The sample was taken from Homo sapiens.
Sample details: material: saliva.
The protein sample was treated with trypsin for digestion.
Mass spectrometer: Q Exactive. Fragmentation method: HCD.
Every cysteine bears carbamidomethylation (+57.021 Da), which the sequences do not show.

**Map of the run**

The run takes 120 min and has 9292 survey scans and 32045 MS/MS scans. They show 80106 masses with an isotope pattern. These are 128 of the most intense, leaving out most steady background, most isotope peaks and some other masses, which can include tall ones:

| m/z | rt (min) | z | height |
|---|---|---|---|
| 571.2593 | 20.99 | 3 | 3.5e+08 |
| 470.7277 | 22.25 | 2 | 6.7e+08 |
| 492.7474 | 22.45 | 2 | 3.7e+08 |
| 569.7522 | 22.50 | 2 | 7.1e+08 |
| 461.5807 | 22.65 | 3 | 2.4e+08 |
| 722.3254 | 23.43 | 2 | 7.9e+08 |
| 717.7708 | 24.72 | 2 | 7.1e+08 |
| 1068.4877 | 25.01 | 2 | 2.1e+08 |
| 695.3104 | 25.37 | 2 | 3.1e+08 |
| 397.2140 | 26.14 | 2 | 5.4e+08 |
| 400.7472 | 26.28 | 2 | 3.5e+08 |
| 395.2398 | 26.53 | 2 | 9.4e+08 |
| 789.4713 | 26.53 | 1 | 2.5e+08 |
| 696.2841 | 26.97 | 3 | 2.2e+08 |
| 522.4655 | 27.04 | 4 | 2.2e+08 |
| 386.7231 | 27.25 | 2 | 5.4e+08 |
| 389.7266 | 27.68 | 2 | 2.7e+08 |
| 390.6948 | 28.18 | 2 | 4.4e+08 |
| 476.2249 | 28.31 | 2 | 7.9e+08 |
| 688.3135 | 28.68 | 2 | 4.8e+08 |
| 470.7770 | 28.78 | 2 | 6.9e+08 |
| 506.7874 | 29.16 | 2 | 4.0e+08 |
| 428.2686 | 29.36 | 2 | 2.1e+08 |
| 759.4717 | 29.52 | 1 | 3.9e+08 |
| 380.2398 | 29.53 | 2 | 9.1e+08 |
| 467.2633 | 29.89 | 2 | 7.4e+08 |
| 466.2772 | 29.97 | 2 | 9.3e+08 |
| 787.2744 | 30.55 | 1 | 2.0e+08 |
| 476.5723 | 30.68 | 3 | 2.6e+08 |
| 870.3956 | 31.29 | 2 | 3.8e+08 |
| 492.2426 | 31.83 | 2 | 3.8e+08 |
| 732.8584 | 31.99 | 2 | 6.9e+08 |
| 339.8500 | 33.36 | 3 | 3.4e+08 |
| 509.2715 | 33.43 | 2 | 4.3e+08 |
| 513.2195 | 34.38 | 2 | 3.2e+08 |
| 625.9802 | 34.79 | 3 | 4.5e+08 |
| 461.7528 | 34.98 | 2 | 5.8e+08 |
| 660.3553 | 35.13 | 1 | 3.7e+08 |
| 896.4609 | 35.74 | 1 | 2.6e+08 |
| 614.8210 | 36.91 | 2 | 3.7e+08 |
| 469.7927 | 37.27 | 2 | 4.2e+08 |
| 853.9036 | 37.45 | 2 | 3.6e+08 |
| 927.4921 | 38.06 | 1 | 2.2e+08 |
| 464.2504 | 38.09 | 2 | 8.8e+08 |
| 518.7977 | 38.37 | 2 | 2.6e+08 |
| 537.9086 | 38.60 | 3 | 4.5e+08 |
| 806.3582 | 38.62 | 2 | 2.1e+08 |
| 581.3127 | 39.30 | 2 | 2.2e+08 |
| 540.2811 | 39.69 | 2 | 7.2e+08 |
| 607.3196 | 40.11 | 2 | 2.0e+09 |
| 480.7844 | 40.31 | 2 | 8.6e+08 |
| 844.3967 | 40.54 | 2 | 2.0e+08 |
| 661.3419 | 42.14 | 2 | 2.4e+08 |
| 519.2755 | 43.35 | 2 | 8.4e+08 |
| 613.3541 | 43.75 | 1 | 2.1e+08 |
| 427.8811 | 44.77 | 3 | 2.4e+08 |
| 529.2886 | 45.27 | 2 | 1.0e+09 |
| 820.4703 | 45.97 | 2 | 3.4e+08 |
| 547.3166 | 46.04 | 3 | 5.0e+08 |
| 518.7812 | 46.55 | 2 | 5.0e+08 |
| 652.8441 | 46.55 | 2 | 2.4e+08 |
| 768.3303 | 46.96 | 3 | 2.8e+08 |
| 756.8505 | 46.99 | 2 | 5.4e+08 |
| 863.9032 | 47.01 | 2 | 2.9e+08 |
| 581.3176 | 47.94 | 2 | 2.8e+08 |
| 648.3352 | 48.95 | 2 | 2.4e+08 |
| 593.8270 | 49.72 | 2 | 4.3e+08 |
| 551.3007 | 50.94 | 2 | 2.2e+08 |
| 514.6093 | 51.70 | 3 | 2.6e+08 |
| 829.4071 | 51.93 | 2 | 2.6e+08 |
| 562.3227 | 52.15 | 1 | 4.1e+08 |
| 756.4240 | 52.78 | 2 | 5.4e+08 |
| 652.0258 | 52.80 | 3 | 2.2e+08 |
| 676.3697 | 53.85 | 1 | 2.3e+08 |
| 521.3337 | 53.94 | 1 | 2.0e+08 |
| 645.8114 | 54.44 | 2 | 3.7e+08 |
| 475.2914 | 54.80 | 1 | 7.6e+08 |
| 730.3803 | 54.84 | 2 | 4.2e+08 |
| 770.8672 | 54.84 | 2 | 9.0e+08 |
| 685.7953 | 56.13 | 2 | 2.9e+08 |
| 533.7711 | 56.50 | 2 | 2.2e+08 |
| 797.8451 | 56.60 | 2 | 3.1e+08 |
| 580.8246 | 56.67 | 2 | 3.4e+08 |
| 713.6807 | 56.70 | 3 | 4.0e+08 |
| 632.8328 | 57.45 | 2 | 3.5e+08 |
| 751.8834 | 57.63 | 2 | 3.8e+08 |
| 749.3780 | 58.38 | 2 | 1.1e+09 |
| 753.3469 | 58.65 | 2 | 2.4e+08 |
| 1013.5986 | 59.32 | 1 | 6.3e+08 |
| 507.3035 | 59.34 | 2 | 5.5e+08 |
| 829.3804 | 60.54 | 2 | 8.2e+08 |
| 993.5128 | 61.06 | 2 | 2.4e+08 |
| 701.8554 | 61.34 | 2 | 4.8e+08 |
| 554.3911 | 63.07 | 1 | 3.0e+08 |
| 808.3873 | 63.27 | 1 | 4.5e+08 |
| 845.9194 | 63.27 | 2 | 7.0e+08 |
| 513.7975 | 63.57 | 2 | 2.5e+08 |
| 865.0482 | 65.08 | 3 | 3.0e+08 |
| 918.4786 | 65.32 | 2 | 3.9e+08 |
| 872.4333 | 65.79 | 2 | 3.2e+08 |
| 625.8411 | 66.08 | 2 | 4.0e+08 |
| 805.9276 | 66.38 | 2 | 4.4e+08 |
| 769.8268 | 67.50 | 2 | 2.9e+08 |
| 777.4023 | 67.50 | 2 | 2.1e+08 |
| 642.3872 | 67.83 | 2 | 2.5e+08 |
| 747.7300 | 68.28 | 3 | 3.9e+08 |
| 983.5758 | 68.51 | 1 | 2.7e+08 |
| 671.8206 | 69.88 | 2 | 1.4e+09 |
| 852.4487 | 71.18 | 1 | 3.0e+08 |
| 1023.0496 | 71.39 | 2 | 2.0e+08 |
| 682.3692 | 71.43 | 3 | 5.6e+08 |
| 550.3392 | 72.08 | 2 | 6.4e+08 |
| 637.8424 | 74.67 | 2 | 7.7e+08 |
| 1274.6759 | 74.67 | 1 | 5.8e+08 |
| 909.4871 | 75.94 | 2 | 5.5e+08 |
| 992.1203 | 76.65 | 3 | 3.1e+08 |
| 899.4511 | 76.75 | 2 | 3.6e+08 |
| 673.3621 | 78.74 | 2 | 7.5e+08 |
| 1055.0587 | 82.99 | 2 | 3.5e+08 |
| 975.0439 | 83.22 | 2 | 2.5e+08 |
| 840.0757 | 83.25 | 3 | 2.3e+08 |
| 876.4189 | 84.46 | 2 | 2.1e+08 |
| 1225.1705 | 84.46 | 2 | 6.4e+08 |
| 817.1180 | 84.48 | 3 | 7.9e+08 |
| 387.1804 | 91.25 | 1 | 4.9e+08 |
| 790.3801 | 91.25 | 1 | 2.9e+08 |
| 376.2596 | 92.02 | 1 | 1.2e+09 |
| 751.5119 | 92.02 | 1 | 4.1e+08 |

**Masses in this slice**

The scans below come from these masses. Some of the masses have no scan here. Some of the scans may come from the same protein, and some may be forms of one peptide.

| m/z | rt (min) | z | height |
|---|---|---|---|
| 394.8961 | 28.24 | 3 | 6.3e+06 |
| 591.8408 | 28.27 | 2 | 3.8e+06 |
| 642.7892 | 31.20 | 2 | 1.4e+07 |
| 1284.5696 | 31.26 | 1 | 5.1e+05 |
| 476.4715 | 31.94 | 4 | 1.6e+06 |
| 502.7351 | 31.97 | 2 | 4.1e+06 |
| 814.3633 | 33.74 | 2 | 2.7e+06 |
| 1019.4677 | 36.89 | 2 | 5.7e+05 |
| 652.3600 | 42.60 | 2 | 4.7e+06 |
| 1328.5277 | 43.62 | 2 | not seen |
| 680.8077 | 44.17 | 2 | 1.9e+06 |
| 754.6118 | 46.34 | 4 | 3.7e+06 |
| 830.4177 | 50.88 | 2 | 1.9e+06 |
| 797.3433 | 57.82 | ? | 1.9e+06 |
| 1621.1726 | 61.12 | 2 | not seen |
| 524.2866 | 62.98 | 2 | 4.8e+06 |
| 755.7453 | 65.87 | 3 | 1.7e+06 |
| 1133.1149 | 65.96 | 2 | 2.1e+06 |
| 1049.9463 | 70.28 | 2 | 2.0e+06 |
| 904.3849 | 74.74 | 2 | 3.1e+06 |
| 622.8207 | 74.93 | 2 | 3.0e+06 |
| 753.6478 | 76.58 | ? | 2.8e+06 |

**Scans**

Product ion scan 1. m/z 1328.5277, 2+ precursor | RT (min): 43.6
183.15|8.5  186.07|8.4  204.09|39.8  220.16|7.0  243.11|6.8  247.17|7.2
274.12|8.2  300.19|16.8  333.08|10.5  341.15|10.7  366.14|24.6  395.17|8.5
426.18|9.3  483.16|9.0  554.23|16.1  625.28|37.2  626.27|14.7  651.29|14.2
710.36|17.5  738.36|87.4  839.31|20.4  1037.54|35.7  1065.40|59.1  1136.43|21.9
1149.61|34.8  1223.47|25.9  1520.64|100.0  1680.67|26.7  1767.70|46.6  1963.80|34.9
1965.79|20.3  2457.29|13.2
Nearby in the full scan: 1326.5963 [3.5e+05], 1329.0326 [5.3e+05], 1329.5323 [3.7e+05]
Top candidate: LCGDSCPVSCPSLSAPEGCESACR
Match probability: 0.90
Protein: IgGFc-binding protein (FCGBP, Q9Y6R7)
Ions assigned:
b2	274.12
internal CGD	333.08
y7	839.31
y9	1065.40
b10	1136.43
y11	1223.47
y15	1680.67
y16	1767.70
y18	1963.80

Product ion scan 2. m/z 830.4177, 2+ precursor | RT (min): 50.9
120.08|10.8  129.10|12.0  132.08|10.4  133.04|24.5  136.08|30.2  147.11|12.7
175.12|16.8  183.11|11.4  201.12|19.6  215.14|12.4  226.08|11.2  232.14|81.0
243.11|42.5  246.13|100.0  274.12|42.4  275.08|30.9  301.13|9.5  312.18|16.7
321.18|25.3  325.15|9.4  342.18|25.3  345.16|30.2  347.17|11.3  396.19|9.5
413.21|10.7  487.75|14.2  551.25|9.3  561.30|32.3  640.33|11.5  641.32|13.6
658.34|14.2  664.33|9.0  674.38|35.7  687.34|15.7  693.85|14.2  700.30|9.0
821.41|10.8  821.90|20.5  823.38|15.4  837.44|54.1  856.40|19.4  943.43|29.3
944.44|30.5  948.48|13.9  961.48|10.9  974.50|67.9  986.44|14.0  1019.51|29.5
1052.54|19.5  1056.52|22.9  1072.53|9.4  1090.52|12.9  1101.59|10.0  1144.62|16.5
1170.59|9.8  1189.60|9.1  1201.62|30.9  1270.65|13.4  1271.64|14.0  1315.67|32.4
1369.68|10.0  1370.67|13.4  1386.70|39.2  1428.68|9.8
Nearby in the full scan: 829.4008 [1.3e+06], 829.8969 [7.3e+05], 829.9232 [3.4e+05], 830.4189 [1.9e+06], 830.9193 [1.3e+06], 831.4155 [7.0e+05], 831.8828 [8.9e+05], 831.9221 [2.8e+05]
Top candidate: CLANGGIHYITLDGR
Match probability: 0.99
Protein: IgGFc-binding protein (FCGBP, Q9Y6R7)
Ions assigned:
a1	133.04
Y immonium	136.08
y1	175.12
internal IT	215.14
y2	232.14
internal ANG	243.11
a2	246.13
b2	274.12
internal HY	301.13
internal NGGI	342.18
b3	345.16
y3	347.17
y8^2	487.75
y5	561.30
y12^2	658.34
y6	674.38
y13^2	693.85
parent-H2O^2	821.41
parent-NH3^2	821.90
b8	823.38
y7	837.44
y8	974.50
b9	986.44
y10	1144.62
y11	1201.62
y12	1315.67
y13-NH3	1369.68
y13-NH3+i	1370.67
y13	1386.70
b13	1428.68

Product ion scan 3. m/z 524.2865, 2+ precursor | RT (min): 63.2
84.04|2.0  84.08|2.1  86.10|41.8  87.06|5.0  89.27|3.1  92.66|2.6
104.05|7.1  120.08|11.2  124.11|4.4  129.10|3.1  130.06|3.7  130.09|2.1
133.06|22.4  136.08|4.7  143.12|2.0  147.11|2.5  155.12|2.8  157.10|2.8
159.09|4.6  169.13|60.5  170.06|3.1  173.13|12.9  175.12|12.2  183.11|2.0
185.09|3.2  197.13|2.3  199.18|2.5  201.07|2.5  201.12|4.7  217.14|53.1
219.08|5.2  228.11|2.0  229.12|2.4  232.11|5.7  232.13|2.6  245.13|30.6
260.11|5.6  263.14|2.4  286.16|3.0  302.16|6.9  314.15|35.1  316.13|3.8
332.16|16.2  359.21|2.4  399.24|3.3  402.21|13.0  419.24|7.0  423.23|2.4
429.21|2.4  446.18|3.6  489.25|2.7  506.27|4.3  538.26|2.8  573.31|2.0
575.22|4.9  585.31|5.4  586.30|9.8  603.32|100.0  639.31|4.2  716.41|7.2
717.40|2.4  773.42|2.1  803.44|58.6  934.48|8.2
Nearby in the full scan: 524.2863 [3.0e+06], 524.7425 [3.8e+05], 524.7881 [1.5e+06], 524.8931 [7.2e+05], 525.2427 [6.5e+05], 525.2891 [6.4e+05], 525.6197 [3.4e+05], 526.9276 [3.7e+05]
Top candidate: LMSIPSPFR
Match probability: 0.99
Protein: IgGFc-binding protein (FCGBP, Q9Y6R7)
Ions assigned:
L/I immonium	86.10
M immonium	104.05
F immonium	120.08
internal PS-CO	157.10
internal SI-CO	173.13
y1	175.12
internal SI-H2O	183.11
internal PS	185.09
internal MS-H2O	201.07
internal SI	201.12
a2	217.14
internal MS	219.08
b2	245.13
y5^2	302.16
b3-H2O	314.15
b3	332.16
y3-NH3	402.21
y3	419.24
internal MSIP	429.21
y4-NH3	489.25
y4	506.27
y5-H2O	585.31
y5-NH3	586.30
y5	603.32
y6	716.41
y7	803.44
y8	934.48

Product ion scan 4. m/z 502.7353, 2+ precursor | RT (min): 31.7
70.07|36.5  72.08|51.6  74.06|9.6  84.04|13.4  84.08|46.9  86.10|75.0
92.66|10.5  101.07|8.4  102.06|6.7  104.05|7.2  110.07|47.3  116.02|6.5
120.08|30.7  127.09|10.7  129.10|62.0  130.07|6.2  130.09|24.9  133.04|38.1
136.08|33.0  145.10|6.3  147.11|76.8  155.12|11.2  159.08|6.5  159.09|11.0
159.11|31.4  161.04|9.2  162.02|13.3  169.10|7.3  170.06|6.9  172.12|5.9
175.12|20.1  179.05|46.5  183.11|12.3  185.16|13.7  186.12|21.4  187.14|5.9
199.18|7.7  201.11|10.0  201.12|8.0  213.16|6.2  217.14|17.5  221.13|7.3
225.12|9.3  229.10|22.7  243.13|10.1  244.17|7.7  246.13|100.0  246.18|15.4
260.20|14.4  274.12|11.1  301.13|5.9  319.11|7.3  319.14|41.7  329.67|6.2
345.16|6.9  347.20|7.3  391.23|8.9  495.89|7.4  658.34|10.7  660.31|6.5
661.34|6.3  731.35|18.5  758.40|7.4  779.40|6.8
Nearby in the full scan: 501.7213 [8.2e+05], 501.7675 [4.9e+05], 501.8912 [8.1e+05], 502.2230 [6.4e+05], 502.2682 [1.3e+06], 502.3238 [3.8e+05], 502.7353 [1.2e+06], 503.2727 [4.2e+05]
Top candidate: CLANGGIHY
Match probability: 0.25
Not ruled out: something else, probability 0.75
Protein: IgGFc-binding protein (FCGBP, Q9Y6R7), if the peptide is right
Ions assigned:
L/I immonium	86.10
H immonium	110.07
a1	133.04
Y immonium	136.08
a2	246.13
b2	274.12
y2-H2O	301.13
y2	319.14
b3	345.16
y6	660.31
y7	731.35

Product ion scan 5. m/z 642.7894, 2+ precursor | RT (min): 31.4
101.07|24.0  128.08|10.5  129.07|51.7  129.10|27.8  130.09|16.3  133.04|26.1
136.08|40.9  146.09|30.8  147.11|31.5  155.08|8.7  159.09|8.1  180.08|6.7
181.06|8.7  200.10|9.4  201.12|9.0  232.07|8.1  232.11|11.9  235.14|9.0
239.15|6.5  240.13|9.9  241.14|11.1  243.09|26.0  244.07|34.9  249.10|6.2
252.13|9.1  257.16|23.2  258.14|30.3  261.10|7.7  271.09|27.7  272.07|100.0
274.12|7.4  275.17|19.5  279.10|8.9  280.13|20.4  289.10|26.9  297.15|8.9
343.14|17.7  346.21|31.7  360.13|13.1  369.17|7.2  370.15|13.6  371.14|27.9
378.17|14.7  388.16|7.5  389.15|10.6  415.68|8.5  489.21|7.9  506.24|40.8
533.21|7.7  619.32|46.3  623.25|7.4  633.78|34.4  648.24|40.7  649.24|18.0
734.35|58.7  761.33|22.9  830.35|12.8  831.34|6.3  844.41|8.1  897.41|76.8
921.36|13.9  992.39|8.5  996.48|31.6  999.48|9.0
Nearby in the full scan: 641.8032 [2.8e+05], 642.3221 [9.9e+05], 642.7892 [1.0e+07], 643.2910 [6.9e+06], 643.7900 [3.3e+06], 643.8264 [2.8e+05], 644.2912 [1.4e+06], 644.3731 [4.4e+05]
Top candidate: QCVYDLCAQK
Match probability: 0.99
Protein: IgGFc-binding protein (FCGBP, Q9Y6R7)
Ions assigned:
a1	101.07
y1-H2O	129.10
y1-NH3	130.09
C(cam) immonium	133.04
Y immonium	136.08
y1	147.11
internal AQ	200.10
internal CA	232.07
y2-H2O	257.16
y2-NH3	258.14
a2	261.10
b2-H2O	271.09
b2-NH3	272.07
internal LC	274.12
y2	275.17
internal YD	279.10
b2	289.10
y3	346.21
internal CAQ	360.13
b3-H2O	370.15
b3-NH3	371.14
internal VYD	378.17
b3	388.16
internal DLC	389.15
y4-NH3	489.21
y4	506.24
b4-H2O	533.21
y5	619.32
parent-H2O^2	633.78
b5-H2O	648.24
y6	734.35
b6-H2O	761.33
y7	897.41
b7-H2O	921.36
b8-H2O	992.39
y8	996.48

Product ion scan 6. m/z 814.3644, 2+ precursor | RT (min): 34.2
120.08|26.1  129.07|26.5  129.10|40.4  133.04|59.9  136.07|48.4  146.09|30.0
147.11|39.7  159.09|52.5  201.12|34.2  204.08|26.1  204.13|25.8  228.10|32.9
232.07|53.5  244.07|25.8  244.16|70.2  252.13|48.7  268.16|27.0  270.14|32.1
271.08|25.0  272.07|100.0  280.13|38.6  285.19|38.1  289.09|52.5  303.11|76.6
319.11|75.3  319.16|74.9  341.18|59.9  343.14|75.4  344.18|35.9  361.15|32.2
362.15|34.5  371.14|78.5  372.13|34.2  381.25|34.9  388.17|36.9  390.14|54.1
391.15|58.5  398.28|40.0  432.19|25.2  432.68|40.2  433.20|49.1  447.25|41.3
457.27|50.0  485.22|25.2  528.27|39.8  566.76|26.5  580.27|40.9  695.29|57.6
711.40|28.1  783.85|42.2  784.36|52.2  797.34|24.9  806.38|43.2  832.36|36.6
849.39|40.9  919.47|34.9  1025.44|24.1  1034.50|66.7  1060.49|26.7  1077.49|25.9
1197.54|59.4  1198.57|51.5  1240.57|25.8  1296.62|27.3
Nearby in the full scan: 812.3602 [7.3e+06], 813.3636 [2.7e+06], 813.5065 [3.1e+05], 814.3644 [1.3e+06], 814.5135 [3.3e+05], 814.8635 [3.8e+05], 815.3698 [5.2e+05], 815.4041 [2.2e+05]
Top candidate: not identified

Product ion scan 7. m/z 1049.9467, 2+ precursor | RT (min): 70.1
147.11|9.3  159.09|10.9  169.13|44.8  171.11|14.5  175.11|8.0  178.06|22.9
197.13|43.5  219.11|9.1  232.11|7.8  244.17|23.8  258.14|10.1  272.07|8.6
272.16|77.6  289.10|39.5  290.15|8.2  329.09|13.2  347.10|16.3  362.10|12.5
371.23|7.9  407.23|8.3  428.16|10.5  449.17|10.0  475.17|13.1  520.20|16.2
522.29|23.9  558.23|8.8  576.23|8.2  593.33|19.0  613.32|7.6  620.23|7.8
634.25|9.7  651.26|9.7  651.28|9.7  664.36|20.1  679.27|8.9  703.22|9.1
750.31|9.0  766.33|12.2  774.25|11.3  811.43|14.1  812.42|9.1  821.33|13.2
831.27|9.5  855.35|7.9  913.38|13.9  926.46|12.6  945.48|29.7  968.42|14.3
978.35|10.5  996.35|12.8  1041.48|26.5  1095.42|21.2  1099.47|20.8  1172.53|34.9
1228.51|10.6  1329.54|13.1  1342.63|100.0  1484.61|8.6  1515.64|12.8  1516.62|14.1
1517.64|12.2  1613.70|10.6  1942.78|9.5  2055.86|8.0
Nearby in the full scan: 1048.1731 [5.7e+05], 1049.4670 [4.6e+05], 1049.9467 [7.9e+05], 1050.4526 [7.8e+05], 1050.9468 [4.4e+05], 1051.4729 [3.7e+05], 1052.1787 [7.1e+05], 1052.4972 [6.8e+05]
Top candidate: EGCVCDAGFVLSGDTCVPVG
Match probability: 0.90
Protein: IgGFc-binding protein (FCGBP, Q9Y6R7)
Ions assigned:
y2	175.11
y3	272.16
b3-H2O	329.09
b3	347.10
y4	371.23
b4-H2O	428.16
b6-H2O	703.22
b7-H2O	774.25
b8-H2O	831.27
b9-H2O	978.35
b9	996.35
b10	1095.42

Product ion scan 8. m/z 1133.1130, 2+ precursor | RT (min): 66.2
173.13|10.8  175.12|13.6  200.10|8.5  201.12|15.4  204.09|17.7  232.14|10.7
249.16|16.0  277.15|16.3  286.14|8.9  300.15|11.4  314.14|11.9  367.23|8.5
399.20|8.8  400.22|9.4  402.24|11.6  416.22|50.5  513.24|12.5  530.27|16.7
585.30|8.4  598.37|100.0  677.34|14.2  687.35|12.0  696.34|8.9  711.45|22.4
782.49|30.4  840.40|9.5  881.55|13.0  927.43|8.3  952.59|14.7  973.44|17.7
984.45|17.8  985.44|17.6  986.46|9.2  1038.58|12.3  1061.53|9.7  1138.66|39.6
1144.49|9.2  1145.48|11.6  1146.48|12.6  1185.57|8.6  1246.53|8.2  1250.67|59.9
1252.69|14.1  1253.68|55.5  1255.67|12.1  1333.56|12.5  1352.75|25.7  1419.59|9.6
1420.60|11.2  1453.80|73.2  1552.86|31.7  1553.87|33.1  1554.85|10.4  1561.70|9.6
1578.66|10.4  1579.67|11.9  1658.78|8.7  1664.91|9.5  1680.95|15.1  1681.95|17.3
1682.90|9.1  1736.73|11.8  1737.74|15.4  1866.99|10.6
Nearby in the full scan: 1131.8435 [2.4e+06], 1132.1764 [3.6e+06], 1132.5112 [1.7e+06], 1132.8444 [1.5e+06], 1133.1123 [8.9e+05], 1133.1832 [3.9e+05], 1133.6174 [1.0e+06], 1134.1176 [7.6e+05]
Top candidate: SLAQGQQVTVDGEAVALPVAVGR
Match probability: 0.99
Protein: IgGFc-binding protein (FCGBP, Q9Y6R7)
Ions assigned:
a2	173.13
y1	175.12
internal AQ	200.10
b2	201.12
y2	232.14
internal EAV	300.15
internal QGQ	314.14
internal PVAV	367.23
b4	400.22
y4	402.24
b6	585.30
y6	598.37
b7-NH3	696.34
y7	711.45
y8	782.49
y9	881.55
y10	952.59
y12	1138.66
y13	1253.68
y14	1352.75
y15	1453.80
y16	1552.86
y16+i	1553.87
y17	1680.95
y17+i	1681.95

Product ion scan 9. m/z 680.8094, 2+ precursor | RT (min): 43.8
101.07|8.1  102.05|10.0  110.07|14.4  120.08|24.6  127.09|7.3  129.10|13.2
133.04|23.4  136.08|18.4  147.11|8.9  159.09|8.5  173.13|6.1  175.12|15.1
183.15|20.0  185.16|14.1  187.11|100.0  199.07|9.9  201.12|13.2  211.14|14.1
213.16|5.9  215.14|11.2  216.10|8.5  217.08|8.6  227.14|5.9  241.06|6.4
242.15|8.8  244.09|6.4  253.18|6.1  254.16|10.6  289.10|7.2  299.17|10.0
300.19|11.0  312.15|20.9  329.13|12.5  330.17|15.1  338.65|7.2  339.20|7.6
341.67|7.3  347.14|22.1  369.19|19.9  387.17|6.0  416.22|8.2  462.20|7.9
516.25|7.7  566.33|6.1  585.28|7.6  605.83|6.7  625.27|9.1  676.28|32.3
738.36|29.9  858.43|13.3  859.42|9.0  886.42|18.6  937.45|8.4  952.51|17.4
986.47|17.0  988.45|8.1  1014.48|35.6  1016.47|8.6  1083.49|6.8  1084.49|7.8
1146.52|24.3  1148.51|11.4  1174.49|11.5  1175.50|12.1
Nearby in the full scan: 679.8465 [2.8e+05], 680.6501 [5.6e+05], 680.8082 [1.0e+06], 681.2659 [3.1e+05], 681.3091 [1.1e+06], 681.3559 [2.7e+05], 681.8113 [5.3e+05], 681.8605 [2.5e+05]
Top candidate: RPDFCPLQCPA
Match probability: 0.99
Protein: IgGFc-binding protein (FCGBP, Q9Y6R7)
Ions assigned:
Q immonium	101.07
F immonium	120.08
C(cam) immonium	133.04
y2	187.11
b2	254.16
y3-H2O	329.13
b5^2	338.65
internal PLQ	339.20
y3	347.14
b3	369.19
b6^2	387.17
b4	516.25
b5	676.28
a7	858.43
b7	886.42
b8	1014.48

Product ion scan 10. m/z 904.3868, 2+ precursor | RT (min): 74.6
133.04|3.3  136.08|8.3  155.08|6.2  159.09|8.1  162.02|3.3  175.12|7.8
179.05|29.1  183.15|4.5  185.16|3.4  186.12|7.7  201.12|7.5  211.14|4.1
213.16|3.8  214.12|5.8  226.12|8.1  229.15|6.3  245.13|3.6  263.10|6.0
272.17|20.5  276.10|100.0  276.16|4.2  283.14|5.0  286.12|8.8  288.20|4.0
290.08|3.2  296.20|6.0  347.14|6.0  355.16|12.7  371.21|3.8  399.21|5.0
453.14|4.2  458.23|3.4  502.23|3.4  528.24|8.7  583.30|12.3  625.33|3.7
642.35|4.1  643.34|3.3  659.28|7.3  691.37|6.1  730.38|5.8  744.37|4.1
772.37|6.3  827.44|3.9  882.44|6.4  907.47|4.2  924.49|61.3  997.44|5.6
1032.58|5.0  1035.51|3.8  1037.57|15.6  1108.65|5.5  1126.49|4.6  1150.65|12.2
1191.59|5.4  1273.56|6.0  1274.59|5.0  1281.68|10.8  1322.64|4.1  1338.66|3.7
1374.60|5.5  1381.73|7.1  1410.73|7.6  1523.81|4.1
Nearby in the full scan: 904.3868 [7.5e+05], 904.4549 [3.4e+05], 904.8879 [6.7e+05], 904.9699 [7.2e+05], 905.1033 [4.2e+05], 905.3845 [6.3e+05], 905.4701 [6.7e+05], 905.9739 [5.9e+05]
Top candidate: FDFQGTCEYLLSAPC
Match probability: 0.75
Not ruled out: something else, probability 0.25
Protein: IgGFc-binding protein (FCGBP, Q9Y6R7), if the peptide is right
Ions assigned:
C(cam) immonium	133.04
Y immonium	136.08
y1	179.05
b2	263.10
y2	276.10
y3	347.14
internal CEY	453.14
b11	1374.60

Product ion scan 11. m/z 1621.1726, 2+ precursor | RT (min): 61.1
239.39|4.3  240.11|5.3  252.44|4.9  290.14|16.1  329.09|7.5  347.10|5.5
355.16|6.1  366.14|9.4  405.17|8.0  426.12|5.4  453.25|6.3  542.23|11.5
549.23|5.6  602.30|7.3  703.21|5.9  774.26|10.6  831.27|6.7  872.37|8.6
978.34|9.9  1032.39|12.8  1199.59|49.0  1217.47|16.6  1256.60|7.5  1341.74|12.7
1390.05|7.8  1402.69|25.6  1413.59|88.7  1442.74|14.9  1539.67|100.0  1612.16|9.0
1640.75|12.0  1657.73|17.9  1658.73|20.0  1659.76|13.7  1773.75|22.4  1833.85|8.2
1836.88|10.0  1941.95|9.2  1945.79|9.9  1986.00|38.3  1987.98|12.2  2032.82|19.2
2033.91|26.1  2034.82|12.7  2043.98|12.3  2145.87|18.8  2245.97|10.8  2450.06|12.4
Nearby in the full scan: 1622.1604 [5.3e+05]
Top candidate: EGCVCDAGFVLSGDTCVPVGQCGCLHDDR picked at isotope +1
Match probability: 0.90
Protein: IgGFc-binding protein (FCGBP, Q9Y6R7)
Ions assigned:
y2	290.14
b3-H2O	329.09
b3	347.10
y3	405.17
y4	542.23
b6-H2O	703.21
b7-H2O	774.26
b8-H2O	831.27
y7	872.37
b9-H2O	978.34
y8	1032.39
y10	1217.47
y12	1413.59
parent-NH3^2	1612.16
y15	1773.75
y17	1945.79
y18	2032.82
y19	2145.87

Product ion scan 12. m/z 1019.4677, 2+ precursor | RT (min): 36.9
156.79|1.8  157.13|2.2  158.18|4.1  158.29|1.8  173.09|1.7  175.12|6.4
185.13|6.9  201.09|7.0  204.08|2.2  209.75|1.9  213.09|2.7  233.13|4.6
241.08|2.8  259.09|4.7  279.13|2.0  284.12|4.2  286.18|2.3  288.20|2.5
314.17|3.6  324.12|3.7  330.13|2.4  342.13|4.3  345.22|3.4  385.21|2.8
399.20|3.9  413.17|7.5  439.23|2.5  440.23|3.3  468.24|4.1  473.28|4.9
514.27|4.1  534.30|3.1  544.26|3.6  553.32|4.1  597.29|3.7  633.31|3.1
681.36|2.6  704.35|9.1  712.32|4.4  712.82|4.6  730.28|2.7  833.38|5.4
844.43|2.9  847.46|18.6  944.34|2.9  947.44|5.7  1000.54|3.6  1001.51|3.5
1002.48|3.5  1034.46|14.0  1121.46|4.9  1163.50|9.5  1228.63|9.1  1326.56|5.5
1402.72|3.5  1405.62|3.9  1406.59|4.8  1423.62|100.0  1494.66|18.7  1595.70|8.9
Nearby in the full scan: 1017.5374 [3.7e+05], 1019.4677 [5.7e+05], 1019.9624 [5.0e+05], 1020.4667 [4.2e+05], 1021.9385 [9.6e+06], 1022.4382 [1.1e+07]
Top candidate: LAEETAPYESNEACGQLR
Match probability: 0.99
Protein: IgGFc-binding protein (FCGBP, Q9Y6R7)
Ions assigned:
a2	157.13
internal TA	173.09
y1	175.12
b2	185.13
internal AE	201.09
internal EE-H2O	241.08
internal EE	259.09
a3	286.18
y2	288.20
b3	314.17
y4	473.28
b5	544.26
b6-H2O	597.29
y5	633.31
y6	704.35
y12^2	712.32
y12^2+i	712.82
y7	833.38
y8	947.44
y9	1034.46
y10	1163.50
y11	1326.56
b13	1405.62
y12-NH3	1406.59
y12	1423.62
y13	1494.66
y14	1595.70

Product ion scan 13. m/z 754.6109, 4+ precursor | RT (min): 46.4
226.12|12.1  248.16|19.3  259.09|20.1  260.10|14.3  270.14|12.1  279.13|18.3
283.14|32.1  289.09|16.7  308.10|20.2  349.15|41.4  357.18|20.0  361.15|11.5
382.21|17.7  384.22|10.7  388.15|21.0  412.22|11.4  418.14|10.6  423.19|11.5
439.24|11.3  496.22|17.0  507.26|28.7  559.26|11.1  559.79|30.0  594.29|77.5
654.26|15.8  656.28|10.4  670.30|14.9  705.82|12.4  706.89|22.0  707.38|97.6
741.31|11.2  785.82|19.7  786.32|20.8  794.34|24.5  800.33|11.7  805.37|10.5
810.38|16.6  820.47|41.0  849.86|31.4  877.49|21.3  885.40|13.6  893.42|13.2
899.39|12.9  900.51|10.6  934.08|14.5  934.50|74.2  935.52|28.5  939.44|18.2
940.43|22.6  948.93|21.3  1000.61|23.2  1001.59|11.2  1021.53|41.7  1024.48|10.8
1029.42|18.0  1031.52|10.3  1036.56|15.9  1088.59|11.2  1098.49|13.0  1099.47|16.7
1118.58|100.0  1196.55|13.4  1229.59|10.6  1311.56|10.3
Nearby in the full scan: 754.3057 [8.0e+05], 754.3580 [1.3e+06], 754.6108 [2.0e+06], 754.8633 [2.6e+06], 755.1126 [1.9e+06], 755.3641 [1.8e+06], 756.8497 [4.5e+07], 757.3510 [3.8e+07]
Top candidate: VVVCQEHSCKPGQVCQPSGGILSCVTK picked at isotope +1
Match probability: 0.40
Not ruled out: VVVCQEHSCKPGQ[Deamidated]VCQPSGGILSCVTK, probability 0.30; VVVCQ[Deamidated]EHSCKPGQVCQPSGGILSCVTK, probability 0.10; something else, probability 0.20
Protein: IgGFc-binding protein (FCGBP, Q9Y6R7)
Ions assigned, assuming the first:
internal QP	226.12
y2	248.16
internal VC	260.10
internal PGQ	283.14
internal CQ	289.09
internal LSC	361.15
internal PGQV	382.21
internal PSGGI	412.22
internal CQE	418.14
y8^2	439.24
y4	507.26
y11^2	559.79
y5	594.29
internal PGQVCQ	670.30
y6	707.38
y22^3	810.38
y7	820.47
y8	877.49
y9	934.50
b8	939.44
b16-NH3^2	940.43
b16^2	948.93
y10	1021.53
b9	1099.47
y11	1118.58
y12-NH3	1229.59

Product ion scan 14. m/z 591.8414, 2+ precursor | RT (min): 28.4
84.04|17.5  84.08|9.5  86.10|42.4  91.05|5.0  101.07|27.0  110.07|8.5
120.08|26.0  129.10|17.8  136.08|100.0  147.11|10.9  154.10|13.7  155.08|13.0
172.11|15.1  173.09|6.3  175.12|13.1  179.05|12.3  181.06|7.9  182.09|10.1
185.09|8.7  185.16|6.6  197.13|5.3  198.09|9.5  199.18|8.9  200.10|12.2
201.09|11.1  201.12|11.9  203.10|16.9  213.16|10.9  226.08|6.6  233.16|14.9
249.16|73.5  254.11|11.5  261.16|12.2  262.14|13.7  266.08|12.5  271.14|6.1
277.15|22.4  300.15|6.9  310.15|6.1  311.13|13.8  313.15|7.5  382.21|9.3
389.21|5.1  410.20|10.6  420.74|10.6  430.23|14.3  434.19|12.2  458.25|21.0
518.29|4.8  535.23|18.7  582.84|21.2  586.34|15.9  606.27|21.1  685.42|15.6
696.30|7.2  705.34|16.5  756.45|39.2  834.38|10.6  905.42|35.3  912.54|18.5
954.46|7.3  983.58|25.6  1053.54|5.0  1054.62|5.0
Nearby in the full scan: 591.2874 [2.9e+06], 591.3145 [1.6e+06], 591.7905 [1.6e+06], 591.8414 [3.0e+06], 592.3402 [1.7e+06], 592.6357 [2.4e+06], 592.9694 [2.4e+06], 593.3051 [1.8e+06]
Top candidate: QAAGVAVKPWR
Match probability: 0.99
Protein: IgGFc-binding protein (FCGBP, Q9Y6R7)
Ions assigned:
Q-NH3 immonium	84.04
K-NH3 immonium	84.08
a1	101.07
a2	172.11
y1	175.12
b2-H2O	182.09
b2	200.10
b3-NH3	254.11
b3	271.14
b4-H2O	310.15
b4-NH3	311.13
b5-NH3	410.20
y3	458.25
parent-H2O^2	582.84
y4	586.34
y5	685.42
y6	756.45
y8	912.54
y9	983.58
y10	1054.62

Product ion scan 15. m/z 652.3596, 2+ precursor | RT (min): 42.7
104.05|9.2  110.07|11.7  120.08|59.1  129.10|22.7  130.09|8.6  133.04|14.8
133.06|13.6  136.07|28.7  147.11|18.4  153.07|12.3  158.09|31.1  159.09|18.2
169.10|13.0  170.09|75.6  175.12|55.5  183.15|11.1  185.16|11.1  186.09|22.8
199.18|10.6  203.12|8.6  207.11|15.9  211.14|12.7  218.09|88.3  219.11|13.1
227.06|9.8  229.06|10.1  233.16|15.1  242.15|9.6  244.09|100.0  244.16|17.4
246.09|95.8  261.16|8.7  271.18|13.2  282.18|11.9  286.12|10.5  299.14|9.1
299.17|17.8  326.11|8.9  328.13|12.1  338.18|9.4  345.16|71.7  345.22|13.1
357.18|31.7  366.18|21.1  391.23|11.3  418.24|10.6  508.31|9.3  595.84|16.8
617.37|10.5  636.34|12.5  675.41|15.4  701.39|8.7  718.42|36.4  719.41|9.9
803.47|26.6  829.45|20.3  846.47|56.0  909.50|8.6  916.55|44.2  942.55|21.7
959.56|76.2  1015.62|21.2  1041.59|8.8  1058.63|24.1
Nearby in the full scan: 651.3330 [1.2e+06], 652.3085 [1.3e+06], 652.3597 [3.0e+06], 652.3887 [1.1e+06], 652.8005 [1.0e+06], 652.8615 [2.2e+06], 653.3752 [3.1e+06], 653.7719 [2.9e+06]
Top candidate: NMVLQTTK[Carbamyl]GLR
Match probability: 0.90
Protein: IgGFc-binding protein (FCGBP, Q9Y6R7)
Ions assigned:
M immonium	104.05
y1-NH3	158.09
y1	175.12
a2	218.09
b2-NH3	229.06
internal LQ	242.15
b2	246.09
y2-NH3	271.18
b3-NH3	328.13
b3	345.16
y3	345.22
y5	617.37
y6-NH3	701.39
y6	718.42
y7-NH3	829.45
y7	846.47
y8	959.56
y9	1058.63

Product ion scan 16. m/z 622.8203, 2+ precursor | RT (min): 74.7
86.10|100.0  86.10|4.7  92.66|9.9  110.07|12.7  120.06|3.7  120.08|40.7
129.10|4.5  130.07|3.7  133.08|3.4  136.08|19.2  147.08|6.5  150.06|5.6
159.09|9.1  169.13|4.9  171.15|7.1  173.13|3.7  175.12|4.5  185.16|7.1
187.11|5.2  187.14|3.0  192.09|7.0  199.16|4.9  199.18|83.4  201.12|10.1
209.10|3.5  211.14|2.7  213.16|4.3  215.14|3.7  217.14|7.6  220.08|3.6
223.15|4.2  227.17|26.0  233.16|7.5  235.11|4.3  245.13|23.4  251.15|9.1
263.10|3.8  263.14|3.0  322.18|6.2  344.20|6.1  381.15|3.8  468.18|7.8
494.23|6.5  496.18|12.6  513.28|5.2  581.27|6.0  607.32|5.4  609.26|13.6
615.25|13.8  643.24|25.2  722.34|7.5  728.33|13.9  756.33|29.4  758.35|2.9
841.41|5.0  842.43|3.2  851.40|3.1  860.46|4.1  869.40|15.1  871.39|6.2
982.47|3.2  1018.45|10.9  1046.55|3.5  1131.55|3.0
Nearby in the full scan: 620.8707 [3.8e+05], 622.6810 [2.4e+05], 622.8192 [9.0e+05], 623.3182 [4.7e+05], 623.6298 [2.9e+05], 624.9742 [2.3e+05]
Top candidate: LLFDGDAHLLM
Match probability: 0.90
Protein: IgGFc-binding protein (FCGBP, Q9Y6R7)
Ions assigned:
L/I immonium	86.10
H immonium	110.07
F immonium	120.08
y1	150.06
a2	199.18
internal AH	209.10
internal HL-CO	223.15
b2	227.17
internal FD-CO	235.11
y2-H2O	245.13
internal HL	251.15
internal FD	263.10
y2	263.14
internal AHL	322.18
internal GDAH	381.15
y4	513.28
b8-H2O	851.40
b8	869.40
y8	871.39
y9	1018.45
y10	1131.55

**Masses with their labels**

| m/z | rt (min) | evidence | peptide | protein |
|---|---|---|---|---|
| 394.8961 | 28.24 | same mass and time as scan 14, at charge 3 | QAAGVAVKPWR | FCGBP |
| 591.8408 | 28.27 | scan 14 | QAAGVAVKPWR | FCGBP |
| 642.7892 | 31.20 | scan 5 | QCVYDLCAQK | FCGBP |
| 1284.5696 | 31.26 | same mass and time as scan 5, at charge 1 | QCVYDLCAQK | FCGBP |
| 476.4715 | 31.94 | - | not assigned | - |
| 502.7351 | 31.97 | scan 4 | CLANGGIHY (only a guess) | FCGBP, if the peptide is right |
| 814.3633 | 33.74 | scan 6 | not assigned | - |
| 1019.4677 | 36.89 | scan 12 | LAEETAPYESNEACGQLR | FCGBP |
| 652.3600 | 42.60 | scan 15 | NMVLQTTK[Carbamyl]GLR | FCGBP |
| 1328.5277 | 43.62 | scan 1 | LCGDSCPVSCPSLSAPEGCESACR | FCGBP |
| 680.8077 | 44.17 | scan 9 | RPDFCPLQCPA | FCGBP |
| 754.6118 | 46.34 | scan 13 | VVVCQEHSCKPGQVCQPSGGILSCVTK picked at isotope +1 (modification uncertain) | FCGBP |
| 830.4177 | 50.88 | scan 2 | CLANGGIHYITLDGR | FCGBP |
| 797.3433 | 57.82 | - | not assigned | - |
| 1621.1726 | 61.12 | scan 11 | EGCVCDAGFVLSGDTCVPVGQCGCLHDDR picked at isotope +1 | FCGBP |
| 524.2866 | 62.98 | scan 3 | LMSIPSPFR | FCGBP |
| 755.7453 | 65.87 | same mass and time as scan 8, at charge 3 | SLAQGQQVTVDGEAVALPVAVGR | FCGBP |
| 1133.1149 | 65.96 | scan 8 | SLAQGQQVTVDGEAVALPVAVGR | FCGBP |
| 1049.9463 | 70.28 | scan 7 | EGCVCDAGFVLSGDTCVPVG | FCGBP |
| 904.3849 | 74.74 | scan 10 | FDFQGTCEYLLSAPC (uncertain) | FCGBP, if the peptide is right |
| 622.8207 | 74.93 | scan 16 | LLFDGDAHLLM | FCGBP |
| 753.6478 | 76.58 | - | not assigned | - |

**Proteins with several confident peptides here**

- Scans 1, 2, 3, 5, 7, 8, 9, 11, 12, 13, 14, 15 and 16: 13 peptides of IgGFc-binding protein (FCGBP, Q9Y6R7). These scans cover residues 2369-2397, 4018-4044, 4731-4741, 4747-4770, 4856-4870, 4920-4942, 4951-4979, 5037-5054, 5075-5084 and 5102-5112 of its 5405 residues. Scans 4 and 10 may belong here too.